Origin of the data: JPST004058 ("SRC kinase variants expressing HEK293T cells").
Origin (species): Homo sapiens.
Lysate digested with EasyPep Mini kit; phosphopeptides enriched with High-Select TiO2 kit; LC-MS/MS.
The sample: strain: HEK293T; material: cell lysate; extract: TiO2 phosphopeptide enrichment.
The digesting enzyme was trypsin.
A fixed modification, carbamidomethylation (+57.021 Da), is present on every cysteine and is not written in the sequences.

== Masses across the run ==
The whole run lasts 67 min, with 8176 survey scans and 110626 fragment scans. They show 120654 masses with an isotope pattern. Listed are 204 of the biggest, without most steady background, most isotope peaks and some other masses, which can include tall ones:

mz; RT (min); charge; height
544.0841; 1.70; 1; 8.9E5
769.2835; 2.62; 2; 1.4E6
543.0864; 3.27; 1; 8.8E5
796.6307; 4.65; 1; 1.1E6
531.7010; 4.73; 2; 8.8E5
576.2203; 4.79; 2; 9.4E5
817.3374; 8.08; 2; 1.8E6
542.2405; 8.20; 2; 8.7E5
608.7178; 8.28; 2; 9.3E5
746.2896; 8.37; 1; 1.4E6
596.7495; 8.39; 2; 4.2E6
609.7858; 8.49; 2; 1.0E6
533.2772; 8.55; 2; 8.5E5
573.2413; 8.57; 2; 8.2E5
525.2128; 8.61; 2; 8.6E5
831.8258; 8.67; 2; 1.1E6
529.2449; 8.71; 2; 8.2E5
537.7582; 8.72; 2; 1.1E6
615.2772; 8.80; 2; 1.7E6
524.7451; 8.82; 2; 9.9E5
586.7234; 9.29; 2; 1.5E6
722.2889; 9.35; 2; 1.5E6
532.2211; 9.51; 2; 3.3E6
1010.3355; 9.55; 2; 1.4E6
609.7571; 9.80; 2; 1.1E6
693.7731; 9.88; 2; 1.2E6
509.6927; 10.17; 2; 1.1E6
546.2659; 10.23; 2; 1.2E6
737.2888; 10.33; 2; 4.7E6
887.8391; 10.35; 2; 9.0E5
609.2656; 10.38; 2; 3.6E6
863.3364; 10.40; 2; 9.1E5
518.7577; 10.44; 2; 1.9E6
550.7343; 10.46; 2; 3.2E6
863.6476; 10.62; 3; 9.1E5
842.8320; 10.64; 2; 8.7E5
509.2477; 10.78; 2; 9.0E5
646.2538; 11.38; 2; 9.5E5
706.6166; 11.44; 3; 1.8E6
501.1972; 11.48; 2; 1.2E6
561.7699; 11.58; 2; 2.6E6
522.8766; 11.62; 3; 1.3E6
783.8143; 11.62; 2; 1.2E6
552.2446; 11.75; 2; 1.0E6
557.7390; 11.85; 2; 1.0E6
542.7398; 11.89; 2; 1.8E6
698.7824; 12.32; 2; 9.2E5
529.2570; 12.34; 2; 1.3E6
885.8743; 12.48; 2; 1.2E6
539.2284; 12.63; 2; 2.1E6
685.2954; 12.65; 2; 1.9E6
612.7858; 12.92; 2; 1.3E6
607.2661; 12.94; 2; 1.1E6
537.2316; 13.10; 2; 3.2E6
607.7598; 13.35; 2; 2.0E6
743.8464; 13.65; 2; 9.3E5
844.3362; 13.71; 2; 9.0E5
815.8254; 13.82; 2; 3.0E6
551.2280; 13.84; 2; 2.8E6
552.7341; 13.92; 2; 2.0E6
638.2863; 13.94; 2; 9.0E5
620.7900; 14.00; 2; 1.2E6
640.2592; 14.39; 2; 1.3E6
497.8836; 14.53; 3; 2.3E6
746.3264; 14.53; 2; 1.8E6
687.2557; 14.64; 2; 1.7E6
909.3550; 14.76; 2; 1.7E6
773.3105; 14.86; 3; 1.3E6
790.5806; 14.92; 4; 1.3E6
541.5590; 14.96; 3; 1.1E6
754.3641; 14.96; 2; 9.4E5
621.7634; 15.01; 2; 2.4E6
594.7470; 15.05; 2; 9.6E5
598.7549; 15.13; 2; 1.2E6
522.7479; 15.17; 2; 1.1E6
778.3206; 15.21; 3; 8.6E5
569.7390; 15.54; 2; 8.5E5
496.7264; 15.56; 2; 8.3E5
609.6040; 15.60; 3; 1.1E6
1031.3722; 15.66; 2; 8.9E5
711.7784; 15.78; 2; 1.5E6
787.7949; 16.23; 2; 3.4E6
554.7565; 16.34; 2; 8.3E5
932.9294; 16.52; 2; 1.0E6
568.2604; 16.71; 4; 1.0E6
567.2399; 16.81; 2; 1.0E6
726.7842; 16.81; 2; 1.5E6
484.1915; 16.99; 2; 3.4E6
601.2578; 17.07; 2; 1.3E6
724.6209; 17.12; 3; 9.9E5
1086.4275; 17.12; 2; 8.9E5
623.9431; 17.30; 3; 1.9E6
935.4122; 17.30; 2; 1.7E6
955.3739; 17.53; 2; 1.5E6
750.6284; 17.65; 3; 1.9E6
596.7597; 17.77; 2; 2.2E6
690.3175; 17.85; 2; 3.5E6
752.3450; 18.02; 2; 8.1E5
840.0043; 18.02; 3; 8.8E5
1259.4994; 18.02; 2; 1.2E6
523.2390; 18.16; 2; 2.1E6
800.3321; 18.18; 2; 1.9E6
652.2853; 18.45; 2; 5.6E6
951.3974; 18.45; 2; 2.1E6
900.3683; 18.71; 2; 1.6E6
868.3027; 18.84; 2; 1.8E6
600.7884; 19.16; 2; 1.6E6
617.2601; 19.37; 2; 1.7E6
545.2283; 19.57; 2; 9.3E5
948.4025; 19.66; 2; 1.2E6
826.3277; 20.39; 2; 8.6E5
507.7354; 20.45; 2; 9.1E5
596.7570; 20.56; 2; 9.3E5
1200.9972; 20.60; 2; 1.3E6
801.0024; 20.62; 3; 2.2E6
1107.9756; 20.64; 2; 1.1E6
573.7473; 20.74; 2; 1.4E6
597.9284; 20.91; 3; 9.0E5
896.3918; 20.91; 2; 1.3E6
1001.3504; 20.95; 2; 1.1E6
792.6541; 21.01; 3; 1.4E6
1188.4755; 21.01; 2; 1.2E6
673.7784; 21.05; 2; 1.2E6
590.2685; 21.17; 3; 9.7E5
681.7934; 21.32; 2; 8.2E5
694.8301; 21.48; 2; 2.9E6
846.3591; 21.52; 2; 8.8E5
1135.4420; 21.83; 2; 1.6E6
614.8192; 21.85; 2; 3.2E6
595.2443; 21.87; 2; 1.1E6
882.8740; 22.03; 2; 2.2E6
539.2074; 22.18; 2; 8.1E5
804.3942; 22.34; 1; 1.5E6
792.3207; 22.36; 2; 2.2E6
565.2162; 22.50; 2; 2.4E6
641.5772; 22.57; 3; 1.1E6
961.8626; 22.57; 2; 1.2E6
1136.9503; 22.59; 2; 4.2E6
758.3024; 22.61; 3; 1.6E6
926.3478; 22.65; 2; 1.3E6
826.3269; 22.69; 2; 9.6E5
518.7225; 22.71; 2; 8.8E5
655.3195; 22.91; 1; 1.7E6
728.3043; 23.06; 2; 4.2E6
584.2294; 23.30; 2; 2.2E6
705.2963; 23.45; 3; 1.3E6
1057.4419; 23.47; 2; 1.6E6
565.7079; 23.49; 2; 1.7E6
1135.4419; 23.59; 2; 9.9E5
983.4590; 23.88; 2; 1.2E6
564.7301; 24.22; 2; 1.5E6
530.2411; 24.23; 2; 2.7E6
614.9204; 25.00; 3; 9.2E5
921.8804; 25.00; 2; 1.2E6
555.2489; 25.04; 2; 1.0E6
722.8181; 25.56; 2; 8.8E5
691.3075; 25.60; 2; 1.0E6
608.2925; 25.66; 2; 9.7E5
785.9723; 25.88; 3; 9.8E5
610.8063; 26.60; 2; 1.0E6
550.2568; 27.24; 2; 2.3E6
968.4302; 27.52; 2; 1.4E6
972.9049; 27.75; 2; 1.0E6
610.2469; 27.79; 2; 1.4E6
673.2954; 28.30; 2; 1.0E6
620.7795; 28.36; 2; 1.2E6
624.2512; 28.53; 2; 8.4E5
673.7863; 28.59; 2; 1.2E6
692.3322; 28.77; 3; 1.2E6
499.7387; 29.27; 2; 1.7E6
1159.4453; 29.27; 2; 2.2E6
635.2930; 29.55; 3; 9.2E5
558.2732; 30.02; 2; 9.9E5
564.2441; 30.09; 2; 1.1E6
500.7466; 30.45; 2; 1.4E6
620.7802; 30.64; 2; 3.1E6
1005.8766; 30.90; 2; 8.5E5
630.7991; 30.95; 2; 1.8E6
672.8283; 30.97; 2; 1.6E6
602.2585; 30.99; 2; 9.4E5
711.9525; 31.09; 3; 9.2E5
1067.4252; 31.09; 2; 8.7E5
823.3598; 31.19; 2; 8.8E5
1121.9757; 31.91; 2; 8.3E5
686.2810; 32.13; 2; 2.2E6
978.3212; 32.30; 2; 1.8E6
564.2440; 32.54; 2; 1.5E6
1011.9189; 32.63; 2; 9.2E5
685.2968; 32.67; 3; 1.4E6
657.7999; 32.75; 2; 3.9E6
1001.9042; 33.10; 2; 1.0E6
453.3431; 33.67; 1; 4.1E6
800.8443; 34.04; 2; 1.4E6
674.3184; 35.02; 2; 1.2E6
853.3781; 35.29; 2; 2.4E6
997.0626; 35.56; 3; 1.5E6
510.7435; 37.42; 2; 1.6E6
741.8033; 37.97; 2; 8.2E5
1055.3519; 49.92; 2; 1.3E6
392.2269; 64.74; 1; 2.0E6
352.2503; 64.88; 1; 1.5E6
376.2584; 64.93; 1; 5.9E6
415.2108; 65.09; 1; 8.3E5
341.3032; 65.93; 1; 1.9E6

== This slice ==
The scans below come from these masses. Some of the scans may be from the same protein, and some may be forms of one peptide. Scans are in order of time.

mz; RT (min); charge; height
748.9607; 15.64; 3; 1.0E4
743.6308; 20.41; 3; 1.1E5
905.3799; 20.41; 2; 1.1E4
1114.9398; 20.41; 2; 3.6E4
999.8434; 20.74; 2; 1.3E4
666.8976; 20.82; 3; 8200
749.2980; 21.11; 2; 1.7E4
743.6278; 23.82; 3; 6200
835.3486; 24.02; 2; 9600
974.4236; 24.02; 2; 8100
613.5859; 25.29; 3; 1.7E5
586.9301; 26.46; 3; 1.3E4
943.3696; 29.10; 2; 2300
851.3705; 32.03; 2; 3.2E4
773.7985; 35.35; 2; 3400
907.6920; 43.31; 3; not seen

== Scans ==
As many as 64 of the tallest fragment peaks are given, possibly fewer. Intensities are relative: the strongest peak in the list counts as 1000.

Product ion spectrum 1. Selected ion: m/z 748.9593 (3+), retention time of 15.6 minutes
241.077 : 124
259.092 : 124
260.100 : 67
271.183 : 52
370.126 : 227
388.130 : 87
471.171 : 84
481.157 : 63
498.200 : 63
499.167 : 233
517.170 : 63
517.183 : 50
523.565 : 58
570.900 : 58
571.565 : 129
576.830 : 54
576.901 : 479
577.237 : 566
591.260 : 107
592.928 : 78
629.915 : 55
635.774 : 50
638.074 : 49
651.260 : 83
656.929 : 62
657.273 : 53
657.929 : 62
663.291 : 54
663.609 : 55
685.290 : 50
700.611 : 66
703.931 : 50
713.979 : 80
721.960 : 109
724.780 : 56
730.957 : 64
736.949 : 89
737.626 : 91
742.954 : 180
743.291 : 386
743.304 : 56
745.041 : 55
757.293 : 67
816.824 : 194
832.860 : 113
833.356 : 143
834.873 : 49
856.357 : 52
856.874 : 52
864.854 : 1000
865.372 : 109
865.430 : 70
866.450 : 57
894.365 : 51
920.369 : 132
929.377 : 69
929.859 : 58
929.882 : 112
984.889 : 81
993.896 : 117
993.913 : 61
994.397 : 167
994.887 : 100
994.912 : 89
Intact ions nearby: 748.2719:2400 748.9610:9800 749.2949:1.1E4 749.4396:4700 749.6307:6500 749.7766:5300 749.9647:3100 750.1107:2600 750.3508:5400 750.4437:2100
Annotation: 259.092 b2 | 370.126 b3-18 | 388.130 b3 | 498.200 y7^2+ | 499.167 b4-18 | 517.183 b4 | 591.260 y9^2+ | 685.290 y11^2+ | 742.954 p-18^3+ | 743.291 p-17^3+ | 757.293 y5 | 832.860 y14-64^2+ | 833.356 y14-64^2+ isotope | 864.854 y14^2+ | 894.365 y6 | 920.369 y15-18^2+ | 929.377 y15^2+ | 929.882 y15^2+ isotope | 984.889 y16-18^2+ | 993.896 y16^2+ | 994.397 y16^2+ isotope
Match: EEEEPM[Oxidation]DTSSVTHTEHY[Phospho]K 0.90

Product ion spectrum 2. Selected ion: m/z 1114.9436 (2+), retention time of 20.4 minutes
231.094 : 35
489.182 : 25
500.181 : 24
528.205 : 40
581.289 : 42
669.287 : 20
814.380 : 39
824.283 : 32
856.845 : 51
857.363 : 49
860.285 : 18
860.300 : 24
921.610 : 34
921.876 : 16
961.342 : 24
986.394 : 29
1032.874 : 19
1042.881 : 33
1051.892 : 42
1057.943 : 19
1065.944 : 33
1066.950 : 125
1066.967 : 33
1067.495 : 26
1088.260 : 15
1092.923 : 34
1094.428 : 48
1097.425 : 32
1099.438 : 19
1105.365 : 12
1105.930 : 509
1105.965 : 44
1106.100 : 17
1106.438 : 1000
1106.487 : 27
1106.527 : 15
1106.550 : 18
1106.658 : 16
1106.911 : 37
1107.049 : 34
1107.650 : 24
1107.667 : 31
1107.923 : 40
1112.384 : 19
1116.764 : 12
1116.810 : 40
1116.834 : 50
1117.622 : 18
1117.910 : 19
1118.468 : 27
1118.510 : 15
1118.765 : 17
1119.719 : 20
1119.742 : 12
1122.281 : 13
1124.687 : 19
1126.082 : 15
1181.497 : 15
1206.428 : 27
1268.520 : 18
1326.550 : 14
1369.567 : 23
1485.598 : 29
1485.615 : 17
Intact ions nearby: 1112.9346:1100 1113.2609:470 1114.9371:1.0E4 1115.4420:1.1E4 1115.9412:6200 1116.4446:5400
Annotation: 231.094 a2 | 814.380 y6 | 856.845 y14^2+ | 860.300 b7 | 961.342 b8 | 1032.874 b17-18^2+ | 1065.944 p-98^2+ | 1105.930 p-18^2+ | 1106.438 p-17^2+ | 1181.497 y9 | 1268.520 y10 | 1369.567 y11
Match: EEEEPMDTSS[Phospho]VTHTEHYK 0.45; else EEEEPMDTSSVT[Phospho]HTEHYK 0.25; else EEEEPMDTSSVTHTEHY[Phospho]K 0.15
Same sequence; the site is what is uncertain.

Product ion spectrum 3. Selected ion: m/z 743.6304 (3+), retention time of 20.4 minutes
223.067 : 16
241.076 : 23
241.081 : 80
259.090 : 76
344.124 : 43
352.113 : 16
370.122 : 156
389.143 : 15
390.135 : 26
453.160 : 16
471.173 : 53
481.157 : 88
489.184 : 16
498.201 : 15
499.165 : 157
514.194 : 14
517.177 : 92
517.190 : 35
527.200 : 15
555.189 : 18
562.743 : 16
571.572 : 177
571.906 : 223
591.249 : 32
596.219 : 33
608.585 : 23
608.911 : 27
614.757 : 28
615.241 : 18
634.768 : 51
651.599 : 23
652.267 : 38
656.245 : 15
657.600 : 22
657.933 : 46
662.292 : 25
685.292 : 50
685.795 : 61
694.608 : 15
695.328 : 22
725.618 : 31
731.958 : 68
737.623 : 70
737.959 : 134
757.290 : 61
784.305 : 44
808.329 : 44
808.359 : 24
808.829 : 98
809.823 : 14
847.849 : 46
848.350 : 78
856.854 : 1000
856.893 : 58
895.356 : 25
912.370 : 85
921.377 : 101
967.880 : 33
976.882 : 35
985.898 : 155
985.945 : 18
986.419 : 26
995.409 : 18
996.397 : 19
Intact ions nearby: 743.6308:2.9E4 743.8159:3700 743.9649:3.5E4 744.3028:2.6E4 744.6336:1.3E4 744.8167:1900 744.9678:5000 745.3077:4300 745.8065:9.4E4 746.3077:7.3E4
Compared with scan 1, this peptide measures about 15.99 Da lighter. The peaks in common include that scan's b2, b4, y5, y7^2+, y9^2+ and y11^2+. Shifted by that mass, divided by the ion's charge: that scan's y14^2+ to 856.854, y15^2+ to 921.377, y16^2+ to 985.898.
Annotation: 241.081 b2-18 | 259.090 b2 | 370.122 b3-18 | 390.135 y2 | 489.184 a4 | 498.201 y7^2+ | 499.165 b4-18 | 517.177 b4 | 527.200 y3 | 591.249 y9^2+ | 596.219 b5-18 | 634.768 y10^2+ | 656.245 y4 | 657.600 y16^3+ | 657.933 y16^3+ isotope | 685.292 y11^2+ | 685.795 y11^2+ isotope | 737.623 p-18^3+ | 737.959 p-17^3+ | 757.290 y5 | 808.329 y13^2+ | 847.849 y14-18^2+ | 848.350 y14-17^2+ | 856.854 y14^2+ | 912.370 y15-18^2+ | 921.377 y15^2+ | 976.882 y16-18^2+ | 985.898 y16^2+ | 995.409 y7
Match: EEEEPMDTSSVTHTEHY[Phospho]K 0.99

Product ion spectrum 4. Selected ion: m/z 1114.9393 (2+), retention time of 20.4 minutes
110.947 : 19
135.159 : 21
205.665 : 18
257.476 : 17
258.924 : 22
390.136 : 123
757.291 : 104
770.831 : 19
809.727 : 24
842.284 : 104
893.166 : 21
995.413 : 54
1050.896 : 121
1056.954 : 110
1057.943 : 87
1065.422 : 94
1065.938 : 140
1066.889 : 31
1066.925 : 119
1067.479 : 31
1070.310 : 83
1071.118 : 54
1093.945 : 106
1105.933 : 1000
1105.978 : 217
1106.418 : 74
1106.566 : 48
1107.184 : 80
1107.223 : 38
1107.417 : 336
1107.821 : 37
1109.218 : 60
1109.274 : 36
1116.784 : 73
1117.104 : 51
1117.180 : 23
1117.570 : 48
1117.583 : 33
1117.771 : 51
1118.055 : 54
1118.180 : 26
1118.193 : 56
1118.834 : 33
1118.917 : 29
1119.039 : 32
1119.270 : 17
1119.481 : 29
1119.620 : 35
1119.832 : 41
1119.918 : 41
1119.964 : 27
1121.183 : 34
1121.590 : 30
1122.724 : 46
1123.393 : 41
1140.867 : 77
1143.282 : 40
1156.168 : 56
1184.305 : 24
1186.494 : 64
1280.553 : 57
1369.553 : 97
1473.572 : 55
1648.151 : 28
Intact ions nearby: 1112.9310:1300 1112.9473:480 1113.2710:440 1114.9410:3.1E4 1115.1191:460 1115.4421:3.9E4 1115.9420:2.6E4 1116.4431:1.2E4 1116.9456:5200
Same neutral mass as scan 3, at another charge and at about the same time. Recurring here: scan 3's y2, y5 and y7.
Annotation: 390.136 y2 | 757.291 y5 | 842.284 b7-18 | 995.413 y7 | 1065.938 p-98^2+ | 1105.933 p-18^2+ | 1106.418 p-17^2+ | 1369.553 y11
Match: EEEEPMDTSSVTHTEHY[Phospho]K 0.55

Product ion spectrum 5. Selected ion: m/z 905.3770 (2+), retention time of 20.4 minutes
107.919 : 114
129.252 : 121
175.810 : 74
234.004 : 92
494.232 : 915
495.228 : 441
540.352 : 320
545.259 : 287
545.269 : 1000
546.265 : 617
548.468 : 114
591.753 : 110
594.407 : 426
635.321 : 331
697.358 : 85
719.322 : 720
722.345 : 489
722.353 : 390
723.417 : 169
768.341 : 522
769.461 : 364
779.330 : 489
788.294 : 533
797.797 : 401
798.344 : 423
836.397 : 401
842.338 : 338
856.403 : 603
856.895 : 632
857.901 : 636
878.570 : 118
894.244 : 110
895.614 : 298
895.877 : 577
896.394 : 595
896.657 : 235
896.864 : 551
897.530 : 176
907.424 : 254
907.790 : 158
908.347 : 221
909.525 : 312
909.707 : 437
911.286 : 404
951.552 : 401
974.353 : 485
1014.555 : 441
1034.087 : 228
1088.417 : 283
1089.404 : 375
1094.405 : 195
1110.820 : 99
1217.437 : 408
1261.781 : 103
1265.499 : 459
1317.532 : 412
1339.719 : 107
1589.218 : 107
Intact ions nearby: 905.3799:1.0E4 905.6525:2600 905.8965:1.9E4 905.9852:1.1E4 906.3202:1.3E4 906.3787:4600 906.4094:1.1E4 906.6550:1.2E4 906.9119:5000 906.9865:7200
Annotation: 494.232 b4 | 545.269 y5 | 722.345 b6 | 779.330 y13^2+ | 788.294 y6 | 836.397 b7 | 856.403 p-98^2+ | 896.864 p-17^2+ | 974.353 y8 | 1088.417 y9 | 1217.437 y10 | 1265.499 b10
Match: DHLQVENDAY[Phospho]PGTDR 0.95

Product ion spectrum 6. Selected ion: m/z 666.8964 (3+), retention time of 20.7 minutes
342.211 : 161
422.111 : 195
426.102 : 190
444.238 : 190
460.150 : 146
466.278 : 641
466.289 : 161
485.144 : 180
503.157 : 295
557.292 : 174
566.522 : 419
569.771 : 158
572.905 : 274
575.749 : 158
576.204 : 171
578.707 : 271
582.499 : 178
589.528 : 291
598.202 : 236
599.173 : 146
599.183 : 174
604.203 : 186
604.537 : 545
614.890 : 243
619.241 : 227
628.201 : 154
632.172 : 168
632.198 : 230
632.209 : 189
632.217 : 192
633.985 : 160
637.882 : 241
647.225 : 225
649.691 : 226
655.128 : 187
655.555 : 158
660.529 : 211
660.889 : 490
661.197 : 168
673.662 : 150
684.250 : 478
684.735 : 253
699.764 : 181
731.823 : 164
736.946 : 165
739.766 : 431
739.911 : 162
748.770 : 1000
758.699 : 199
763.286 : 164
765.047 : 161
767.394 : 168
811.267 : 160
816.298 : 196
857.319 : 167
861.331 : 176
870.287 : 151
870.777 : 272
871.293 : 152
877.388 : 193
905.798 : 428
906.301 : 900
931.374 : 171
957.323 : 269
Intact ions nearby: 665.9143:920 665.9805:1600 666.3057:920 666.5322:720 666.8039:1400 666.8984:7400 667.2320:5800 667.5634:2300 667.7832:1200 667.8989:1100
Annotation: 466.278 y4 | 485.144 b4-18 | 503.157 b4 | 604.203 a5 | 632.198 b5 | 660.889 p-18^3+ | 684.250 y9^2+ | 739.766 y10-18^2+ | 748.770 y10^2+ | 870.287 y11^2+ | 905.798 y12^2+ | 906.301 y12^2+ isotope
Match: STAY[Phospho]EDY[Phospho]Y[Phospho]YHPPPR 0.40; else STAY[Phospho]EDY[Phospho]YY[Phospho]HPPPR 0.25; else STAY[Phospho]EDYY[Phospho]Y[Phospho]HPPPR 0.05
Same sequence; the site is what is uncertain.

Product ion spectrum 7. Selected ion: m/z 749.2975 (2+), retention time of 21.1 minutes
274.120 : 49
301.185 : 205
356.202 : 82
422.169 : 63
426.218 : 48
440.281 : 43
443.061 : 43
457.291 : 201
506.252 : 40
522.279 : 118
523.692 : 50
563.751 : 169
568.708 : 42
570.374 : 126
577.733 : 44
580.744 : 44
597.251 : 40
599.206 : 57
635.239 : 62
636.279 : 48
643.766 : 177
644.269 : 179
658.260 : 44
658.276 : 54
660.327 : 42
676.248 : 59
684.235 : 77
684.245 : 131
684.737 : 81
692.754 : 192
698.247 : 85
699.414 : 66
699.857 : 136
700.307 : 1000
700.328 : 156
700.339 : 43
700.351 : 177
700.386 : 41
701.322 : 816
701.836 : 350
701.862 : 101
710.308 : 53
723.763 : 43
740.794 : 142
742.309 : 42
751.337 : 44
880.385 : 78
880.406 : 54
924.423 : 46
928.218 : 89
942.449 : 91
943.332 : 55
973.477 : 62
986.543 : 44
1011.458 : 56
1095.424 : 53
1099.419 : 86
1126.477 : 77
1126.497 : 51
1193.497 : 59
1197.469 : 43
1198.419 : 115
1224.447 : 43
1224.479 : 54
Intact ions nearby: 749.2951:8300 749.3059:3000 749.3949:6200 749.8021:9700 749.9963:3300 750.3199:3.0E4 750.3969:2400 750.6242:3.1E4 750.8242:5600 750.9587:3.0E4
Annotation: 274.120 b2 | 301.185 y3 | 443.061 int. CDS[Phospho] | 457.291 y4 | 563.751 y9-98^2+ | 570.374 y5 | 599.206 b8^2+ | 643.766 y10-98^2+ | 644.269 y10-98^2+ isotope | 676.248 b10^2+ | 684.245 y10-17^2+ | 692.754 y10^2+ | 699.414 y6 | 700.307 p-98^2+ | 740.794 p-17^2+ | 924.423 y7-18 | 928.218 b6 | 942.449 y7 | 943.332 b7-98 | 1011.458 y8-98 | 1099.419 b8-98 | 1126.497 y9-98 | 1224.479 y9
Match: LCDS[Phospho]Y[Phospho]EIRPGK 0.99

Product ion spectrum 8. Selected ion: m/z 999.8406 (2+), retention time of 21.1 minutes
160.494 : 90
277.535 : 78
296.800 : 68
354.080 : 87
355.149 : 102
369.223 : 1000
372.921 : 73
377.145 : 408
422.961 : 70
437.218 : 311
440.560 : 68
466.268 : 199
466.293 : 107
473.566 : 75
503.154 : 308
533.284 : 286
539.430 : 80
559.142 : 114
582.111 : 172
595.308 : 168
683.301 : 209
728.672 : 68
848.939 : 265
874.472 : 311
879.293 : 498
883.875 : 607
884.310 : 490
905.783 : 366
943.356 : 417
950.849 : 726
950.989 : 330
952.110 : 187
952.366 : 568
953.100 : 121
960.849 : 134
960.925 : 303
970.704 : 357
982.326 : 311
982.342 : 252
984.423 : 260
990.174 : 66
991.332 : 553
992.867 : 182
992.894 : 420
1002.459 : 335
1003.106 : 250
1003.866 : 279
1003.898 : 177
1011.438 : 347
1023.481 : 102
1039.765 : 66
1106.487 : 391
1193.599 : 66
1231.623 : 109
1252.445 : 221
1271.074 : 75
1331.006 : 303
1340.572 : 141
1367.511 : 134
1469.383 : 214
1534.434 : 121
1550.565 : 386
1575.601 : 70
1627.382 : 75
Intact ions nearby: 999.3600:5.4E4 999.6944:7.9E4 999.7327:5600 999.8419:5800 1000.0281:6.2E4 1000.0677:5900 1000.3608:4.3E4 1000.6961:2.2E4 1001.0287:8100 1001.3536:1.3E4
Annotation: none made
Match: unassigned

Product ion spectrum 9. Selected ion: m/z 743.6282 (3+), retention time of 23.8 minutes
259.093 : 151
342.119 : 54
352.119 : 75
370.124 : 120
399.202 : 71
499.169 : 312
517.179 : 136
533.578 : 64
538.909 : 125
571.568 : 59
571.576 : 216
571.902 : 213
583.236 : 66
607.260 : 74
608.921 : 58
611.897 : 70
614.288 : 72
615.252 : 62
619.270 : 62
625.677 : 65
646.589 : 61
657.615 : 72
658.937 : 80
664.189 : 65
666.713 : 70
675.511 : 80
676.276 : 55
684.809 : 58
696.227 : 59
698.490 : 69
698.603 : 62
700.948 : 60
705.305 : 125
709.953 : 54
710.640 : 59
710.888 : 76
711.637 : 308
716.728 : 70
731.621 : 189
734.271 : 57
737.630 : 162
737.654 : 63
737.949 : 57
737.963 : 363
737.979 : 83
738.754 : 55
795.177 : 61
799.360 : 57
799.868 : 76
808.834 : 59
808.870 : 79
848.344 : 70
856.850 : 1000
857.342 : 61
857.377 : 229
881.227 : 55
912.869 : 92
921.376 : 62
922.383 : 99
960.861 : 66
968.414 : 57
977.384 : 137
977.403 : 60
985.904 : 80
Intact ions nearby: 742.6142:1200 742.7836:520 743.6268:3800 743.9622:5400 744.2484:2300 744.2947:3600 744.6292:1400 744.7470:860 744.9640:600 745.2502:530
Same precursor as scan 3, but 3 min later. The peaks in common include scan 3's b2, b4, y14^2+, y15^2+ and y16^2+.
Annotation: 259.093 b2 | 370.124 b3-18 | 499.169 b4-18 | 517.179 b4 | 737.630 p-18^3+ | 737.949 p-17^3+ | 737.963 p-18^3+ isotope | 848.344 y14-17^2+ | 856.850 y14^2+ | 912.869 y15-17^2+ | 921.376 y15^2+ | 977.384 y7-18 | 985.904 y16^2+
Match: EEEEPMDTSSVTHTEHY[Phospho]K 0.55

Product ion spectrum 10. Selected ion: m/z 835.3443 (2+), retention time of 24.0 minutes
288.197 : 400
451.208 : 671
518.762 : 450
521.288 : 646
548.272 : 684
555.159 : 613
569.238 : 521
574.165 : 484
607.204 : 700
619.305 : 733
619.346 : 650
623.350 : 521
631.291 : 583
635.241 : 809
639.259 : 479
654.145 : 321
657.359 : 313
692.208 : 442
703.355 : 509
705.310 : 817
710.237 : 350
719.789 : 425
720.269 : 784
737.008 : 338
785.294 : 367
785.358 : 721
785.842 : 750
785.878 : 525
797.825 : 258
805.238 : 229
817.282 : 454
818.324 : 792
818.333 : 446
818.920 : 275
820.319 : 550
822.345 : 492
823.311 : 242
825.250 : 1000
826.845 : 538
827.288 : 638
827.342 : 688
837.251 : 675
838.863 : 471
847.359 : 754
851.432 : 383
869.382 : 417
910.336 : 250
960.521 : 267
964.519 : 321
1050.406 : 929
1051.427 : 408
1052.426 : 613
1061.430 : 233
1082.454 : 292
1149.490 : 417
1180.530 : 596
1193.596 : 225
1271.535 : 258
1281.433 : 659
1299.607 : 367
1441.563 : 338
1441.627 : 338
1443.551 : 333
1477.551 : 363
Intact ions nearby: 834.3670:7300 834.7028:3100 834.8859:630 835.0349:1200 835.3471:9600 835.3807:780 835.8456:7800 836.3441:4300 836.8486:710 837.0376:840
Annotation: 555.159 b6-18 | 692.208 b7-18 | 710.237 b7 | 823.311 b8 | 826.845 p-17^2+ | 827.342 p-17^2+ isotope | 847.359 y7 | 910.336 b9 | 1281.433 b12 | 1477.551 b14-18
Match: AGY[Phospho]GGSHISGY[Phospho]ATLR 0.60; else AGY[Phospho]GGSHIS[Phospho]GYATLR 0.20; else AGY[Phospho]GGSHISGYAT[Phospho]LR 0.05
Same sequence; the site is what is uncertain.

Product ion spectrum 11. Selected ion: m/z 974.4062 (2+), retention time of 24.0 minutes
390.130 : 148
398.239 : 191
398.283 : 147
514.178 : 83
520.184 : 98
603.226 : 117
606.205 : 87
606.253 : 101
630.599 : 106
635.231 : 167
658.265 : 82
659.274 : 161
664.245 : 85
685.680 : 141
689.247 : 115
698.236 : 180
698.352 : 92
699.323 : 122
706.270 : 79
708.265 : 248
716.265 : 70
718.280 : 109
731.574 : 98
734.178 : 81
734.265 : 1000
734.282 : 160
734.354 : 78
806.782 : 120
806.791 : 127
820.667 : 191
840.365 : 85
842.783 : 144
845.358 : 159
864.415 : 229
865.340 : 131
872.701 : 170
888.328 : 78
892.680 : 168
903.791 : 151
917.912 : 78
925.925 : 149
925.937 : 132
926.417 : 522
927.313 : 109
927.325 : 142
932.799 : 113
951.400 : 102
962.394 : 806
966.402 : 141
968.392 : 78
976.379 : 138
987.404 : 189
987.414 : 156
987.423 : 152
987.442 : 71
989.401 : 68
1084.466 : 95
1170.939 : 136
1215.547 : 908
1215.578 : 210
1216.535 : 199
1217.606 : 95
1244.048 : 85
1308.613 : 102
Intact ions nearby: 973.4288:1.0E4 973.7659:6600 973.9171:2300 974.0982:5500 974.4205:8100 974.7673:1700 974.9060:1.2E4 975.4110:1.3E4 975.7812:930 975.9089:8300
Annotation: 390.130 b3 | 398.239 y4 | 606.205 b5 | 706.270 a7 | 734.265 b7 | 888.328 b9 | 987.404 b10 | 1084.466 b11
Match: MEEESGAPGVPS[Phospho]GNGAPGPK 0.90

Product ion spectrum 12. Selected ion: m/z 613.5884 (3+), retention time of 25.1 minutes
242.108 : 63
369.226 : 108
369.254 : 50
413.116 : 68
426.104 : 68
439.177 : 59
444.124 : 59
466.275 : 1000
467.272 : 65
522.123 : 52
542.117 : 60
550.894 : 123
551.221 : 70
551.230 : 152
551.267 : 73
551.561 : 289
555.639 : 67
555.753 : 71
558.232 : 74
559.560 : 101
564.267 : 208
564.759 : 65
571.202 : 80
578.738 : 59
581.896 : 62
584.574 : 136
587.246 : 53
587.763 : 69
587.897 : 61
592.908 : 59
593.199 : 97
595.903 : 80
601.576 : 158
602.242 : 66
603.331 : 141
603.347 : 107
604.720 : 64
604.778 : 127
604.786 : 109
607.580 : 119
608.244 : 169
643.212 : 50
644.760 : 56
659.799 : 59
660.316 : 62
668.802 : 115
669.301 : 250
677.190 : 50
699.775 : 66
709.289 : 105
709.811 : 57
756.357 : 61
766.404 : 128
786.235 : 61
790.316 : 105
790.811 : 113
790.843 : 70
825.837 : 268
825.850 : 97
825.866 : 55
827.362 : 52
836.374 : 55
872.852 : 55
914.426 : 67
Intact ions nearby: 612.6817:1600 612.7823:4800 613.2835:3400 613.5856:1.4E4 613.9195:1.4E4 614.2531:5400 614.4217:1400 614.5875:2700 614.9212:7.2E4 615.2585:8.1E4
Annotation: 369.226 y3 | 466.275 y4 | 550.894 y12^3+ | 551.230 y12^3+ isotope | 551.561 y12^3+ 2nd isotope | 571.202 int. EDYY | 584.574 y13^3+ | 603.331 y5 | 607.580 p-18^3+ | 659.799 y10-18^2+ | 668.802 y10^2+ | 766.404 y6 | 790.316 y11^2+ | 790.811 y11^2+ isotope | 825.837 y12^2+
Match: STAY[Phospho]EDYYYHPPPR 0.85; else STAYEDY[Phospho]YYHPPPR 0.10; else STAYEDYY[Phospho]YHPPPR 0.05
Same sequence; the site is what is uncertain.

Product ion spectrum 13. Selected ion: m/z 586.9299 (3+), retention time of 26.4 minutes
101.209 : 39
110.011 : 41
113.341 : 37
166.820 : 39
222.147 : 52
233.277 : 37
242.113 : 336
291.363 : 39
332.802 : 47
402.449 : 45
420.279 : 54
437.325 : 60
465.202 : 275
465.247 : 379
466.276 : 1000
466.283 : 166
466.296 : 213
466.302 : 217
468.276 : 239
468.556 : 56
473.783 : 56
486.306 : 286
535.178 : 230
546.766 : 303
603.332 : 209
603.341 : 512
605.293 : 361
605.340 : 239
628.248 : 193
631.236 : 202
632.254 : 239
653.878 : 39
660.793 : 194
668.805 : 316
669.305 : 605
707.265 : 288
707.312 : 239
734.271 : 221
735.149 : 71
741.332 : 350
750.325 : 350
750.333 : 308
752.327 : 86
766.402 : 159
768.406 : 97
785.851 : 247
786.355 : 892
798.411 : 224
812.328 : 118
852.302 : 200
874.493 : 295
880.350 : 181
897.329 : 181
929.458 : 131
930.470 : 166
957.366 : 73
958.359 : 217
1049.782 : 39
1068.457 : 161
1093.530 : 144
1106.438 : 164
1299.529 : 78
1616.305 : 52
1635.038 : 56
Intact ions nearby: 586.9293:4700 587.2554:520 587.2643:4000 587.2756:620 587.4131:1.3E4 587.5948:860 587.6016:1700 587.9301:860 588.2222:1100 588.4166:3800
Compared with scan 12, the neutral mass is about 79.98 Da lighter. Recurring here: scan 12's y4, y5, y6 and y10^2+. Shifted by that mass, divided by the ion's charge: that scan's y11^2+ to 750.333, y12^2+ to 785.851.
Annotation: 242.113 b3-18 | 466.276 y4 | 546.766 y8^2+ | 603.332 y5 | 668.805 y10^2+ | 741.332 y11-18^2+ | 750.333 y11^2+ | 766.402 y6 | 785.851 y12^2+ | 929.458 y7
Match: STAYEDYYYHPPPR 0.99

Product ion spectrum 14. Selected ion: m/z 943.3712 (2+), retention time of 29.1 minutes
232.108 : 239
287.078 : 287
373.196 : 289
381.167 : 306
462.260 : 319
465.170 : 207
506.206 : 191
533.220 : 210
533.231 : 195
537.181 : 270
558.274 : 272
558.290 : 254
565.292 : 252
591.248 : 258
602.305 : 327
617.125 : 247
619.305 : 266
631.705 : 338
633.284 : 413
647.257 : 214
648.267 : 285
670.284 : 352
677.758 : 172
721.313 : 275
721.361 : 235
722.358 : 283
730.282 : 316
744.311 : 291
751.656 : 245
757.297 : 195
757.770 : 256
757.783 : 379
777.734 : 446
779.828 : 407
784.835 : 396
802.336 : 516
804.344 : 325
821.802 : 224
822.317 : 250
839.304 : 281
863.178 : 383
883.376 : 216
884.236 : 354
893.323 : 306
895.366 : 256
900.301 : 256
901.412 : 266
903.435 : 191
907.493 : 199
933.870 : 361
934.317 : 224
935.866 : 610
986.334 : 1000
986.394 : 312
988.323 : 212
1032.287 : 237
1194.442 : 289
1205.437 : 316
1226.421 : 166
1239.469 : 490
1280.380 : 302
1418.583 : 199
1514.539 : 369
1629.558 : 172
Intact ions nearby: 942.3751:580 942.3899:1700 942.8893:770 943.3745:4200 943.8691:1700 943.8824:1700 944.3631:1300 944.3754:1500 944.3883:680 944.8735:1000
Annotation: 232.108 a2 | 373.196 b3 | 533.220 b4 | 647.257 b6 | 744.311 b7 | 986.334 y7 | 1239.469 y10
Match: CVICGGPGVSDAYY[Phospho]CK 0.50; else CVICGGPGVSDAY[Phospho]YCK 0.40
Same sequence; the site is what is uncertain.

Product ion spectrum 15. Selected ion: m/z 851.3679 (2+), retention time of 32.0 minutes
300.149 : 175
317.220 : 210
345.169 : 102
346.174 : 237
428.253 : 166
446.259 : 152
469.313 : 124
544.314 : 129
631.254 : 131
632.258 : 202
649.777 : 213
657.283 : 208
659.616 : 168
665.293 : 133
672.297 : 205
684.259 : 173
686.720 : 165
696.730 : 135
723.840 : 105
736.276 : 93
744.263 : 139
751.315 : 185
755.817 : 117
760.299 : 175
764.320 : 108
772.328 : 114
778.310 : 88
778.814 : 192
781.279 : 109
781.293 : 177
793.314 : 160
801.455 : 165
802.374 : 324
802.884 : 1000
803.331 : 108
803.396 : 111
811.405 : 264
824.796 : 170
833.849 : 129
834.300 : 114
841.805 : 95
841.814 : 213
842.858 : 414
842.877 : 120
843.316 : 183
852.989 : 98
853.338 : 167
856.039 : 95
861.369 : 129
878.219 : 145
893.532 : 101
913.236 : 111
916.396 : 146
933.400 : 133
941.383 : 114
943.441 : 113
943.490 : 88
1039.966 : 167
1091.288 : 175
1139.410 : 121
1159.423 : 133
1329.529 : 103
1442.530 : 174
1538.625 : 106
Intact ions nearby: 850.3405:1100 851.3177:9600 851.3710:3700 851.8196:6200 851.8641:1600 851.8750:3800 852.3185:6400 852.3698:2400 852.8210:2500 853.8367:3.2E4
Annotation: 317.220 y3 | 345.169 a2 | 428.253 y4-18 | 446.259 y4 | 631.254 b4 | 665.293 y10^2+ | 684.259 b9-18^2+ | 760.299 b5 | 778.310 b11^2+ | 802.374 p-98^2+ | 842.858 p-17^2+ | 916.396 b6 | 1159.423 b7 | 1442.530 b10 | 1538.625 b11-17
Match: WWEEERY[Phospho]PEGIK 0.99

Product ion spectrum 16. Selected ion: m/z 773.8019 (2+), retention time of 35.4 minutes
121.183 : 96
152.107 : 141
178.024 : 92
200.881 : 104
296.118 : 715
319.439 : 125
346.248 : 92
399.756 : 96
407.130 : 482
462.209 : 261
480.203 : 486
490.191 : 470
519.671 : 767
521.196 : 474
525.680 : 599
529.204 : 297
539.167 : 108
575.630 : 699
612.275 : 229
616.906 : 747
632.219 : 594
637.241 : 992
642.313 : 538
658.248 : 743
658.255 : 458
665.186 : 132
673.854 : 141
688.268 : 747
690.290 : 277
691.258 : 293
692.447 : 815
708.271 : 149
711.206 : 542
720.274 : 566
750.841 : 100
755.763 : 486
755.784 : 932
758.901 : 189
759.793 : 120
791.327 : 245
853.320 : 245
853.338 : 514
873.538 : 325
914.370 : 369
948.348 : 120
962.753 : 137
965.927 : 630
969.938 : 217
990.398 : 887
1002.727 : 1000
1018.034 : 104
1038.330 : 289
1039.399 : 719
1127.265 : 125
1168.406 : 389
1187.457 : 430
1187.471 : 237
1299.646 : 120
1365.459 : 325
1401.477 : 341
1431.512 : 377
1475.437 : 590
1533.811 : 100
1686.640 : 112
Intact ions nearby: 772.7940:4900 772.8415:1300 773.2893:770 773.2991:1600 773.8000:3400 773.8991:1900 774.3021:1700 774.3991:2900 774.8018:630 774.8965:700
Annotation: none made
Match: not identified

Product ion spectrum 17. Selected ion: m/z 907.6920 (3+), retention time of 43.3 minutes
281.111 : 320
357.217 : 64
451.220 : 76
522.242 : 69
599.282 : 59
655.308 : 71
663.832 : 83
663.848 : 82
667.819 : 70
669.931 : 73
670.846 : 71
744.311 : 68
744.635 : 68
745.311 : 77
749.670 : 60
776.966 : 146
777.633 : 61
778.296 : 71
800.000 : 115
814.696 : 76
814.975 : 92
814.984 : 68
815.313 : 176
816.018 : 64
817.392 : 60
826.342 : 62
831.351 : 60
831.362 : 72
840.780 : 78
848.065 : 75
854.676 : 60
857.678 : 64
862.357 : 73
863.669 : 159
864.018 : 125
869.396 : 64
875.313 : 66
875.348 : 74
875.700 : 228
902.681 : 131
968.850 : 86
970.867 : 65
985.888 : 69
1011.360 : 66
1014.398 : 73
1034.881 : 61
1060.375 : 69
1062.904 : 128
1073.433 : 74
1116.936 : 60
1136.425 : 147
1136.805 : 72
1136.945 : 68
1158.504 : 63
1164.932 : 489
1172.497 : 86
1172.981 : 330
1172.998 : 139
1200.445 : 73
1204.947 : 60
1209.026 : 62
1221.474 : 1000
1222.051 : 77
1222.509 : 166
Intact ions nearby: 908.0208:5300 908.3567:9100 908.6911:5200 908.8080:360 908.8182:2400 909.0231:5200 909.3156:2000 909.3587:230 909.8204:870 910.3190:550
Annotation: none made
Match: no reliable match

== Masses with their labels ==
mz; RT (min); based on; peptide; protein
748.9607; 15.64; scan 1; EEEEPM[Oxidation]DTSSVTHTEHY[Phospho]K; HNRNPR
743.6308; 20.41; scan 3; EEEEPMDTSSVTHTEHY[Phospho]K; HNRNPR
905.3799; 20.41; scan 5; DHLQVENDAY[Phospho]PGTDR; AGGF1
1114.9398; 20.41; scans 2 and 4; EEEEPMDTSSVTHTEHY[Phospho]K (uncertain); HNRNPR, if the peptide is right
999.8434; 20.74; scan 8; unassigned; -
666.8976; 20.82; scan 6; STAY[Phospho]EDY[Phospho]Y[Phospho]YHPPPR (only a guess); HNRNPR, if the peptide is right
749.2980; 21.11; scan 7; LCDS[Phospho]Y[Phospho]EIRPGK; HNRNPR
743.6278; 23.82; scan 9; EEEEPMDTSSVTHTEHY[Phospho]K (uncertain); HNRNPR, if the peptide is right
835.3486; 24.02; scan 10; AGY[Phospho]GGSHISGY[Phospho]ATLR (site uncertain); RAPH1
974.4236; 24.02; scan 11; MEEESGAPGVPS[Phospho]GNGAPGPK; HNRNPM
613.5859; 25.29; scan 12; STAY[Phospho]EDYYYHPPPR (site uncertain); HNRNPR
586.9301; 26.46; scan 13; STAYEDYYYHPPPR; HNRNPR
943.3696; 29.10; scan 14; CVICGGPGVSDAYY[Phospho]CK (site uncertain); PHF5A
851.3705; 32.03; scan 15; WWEEERY[Phospho]PEGIK; TOP1
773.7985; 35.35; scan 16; unassigned; -
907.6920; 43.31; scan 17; unassigned; -

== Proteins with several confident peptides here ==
- Scans 1, 2, 3, 7, 12 and 13: 3 peptides of Heterogeneous nuclear ribonucleoprotein R (HNRNPR, O43390). These scans cover residues 14-31, 225-235 and 428-441 of its 633 residues. Scans 4, 6 and 9 may belong here too.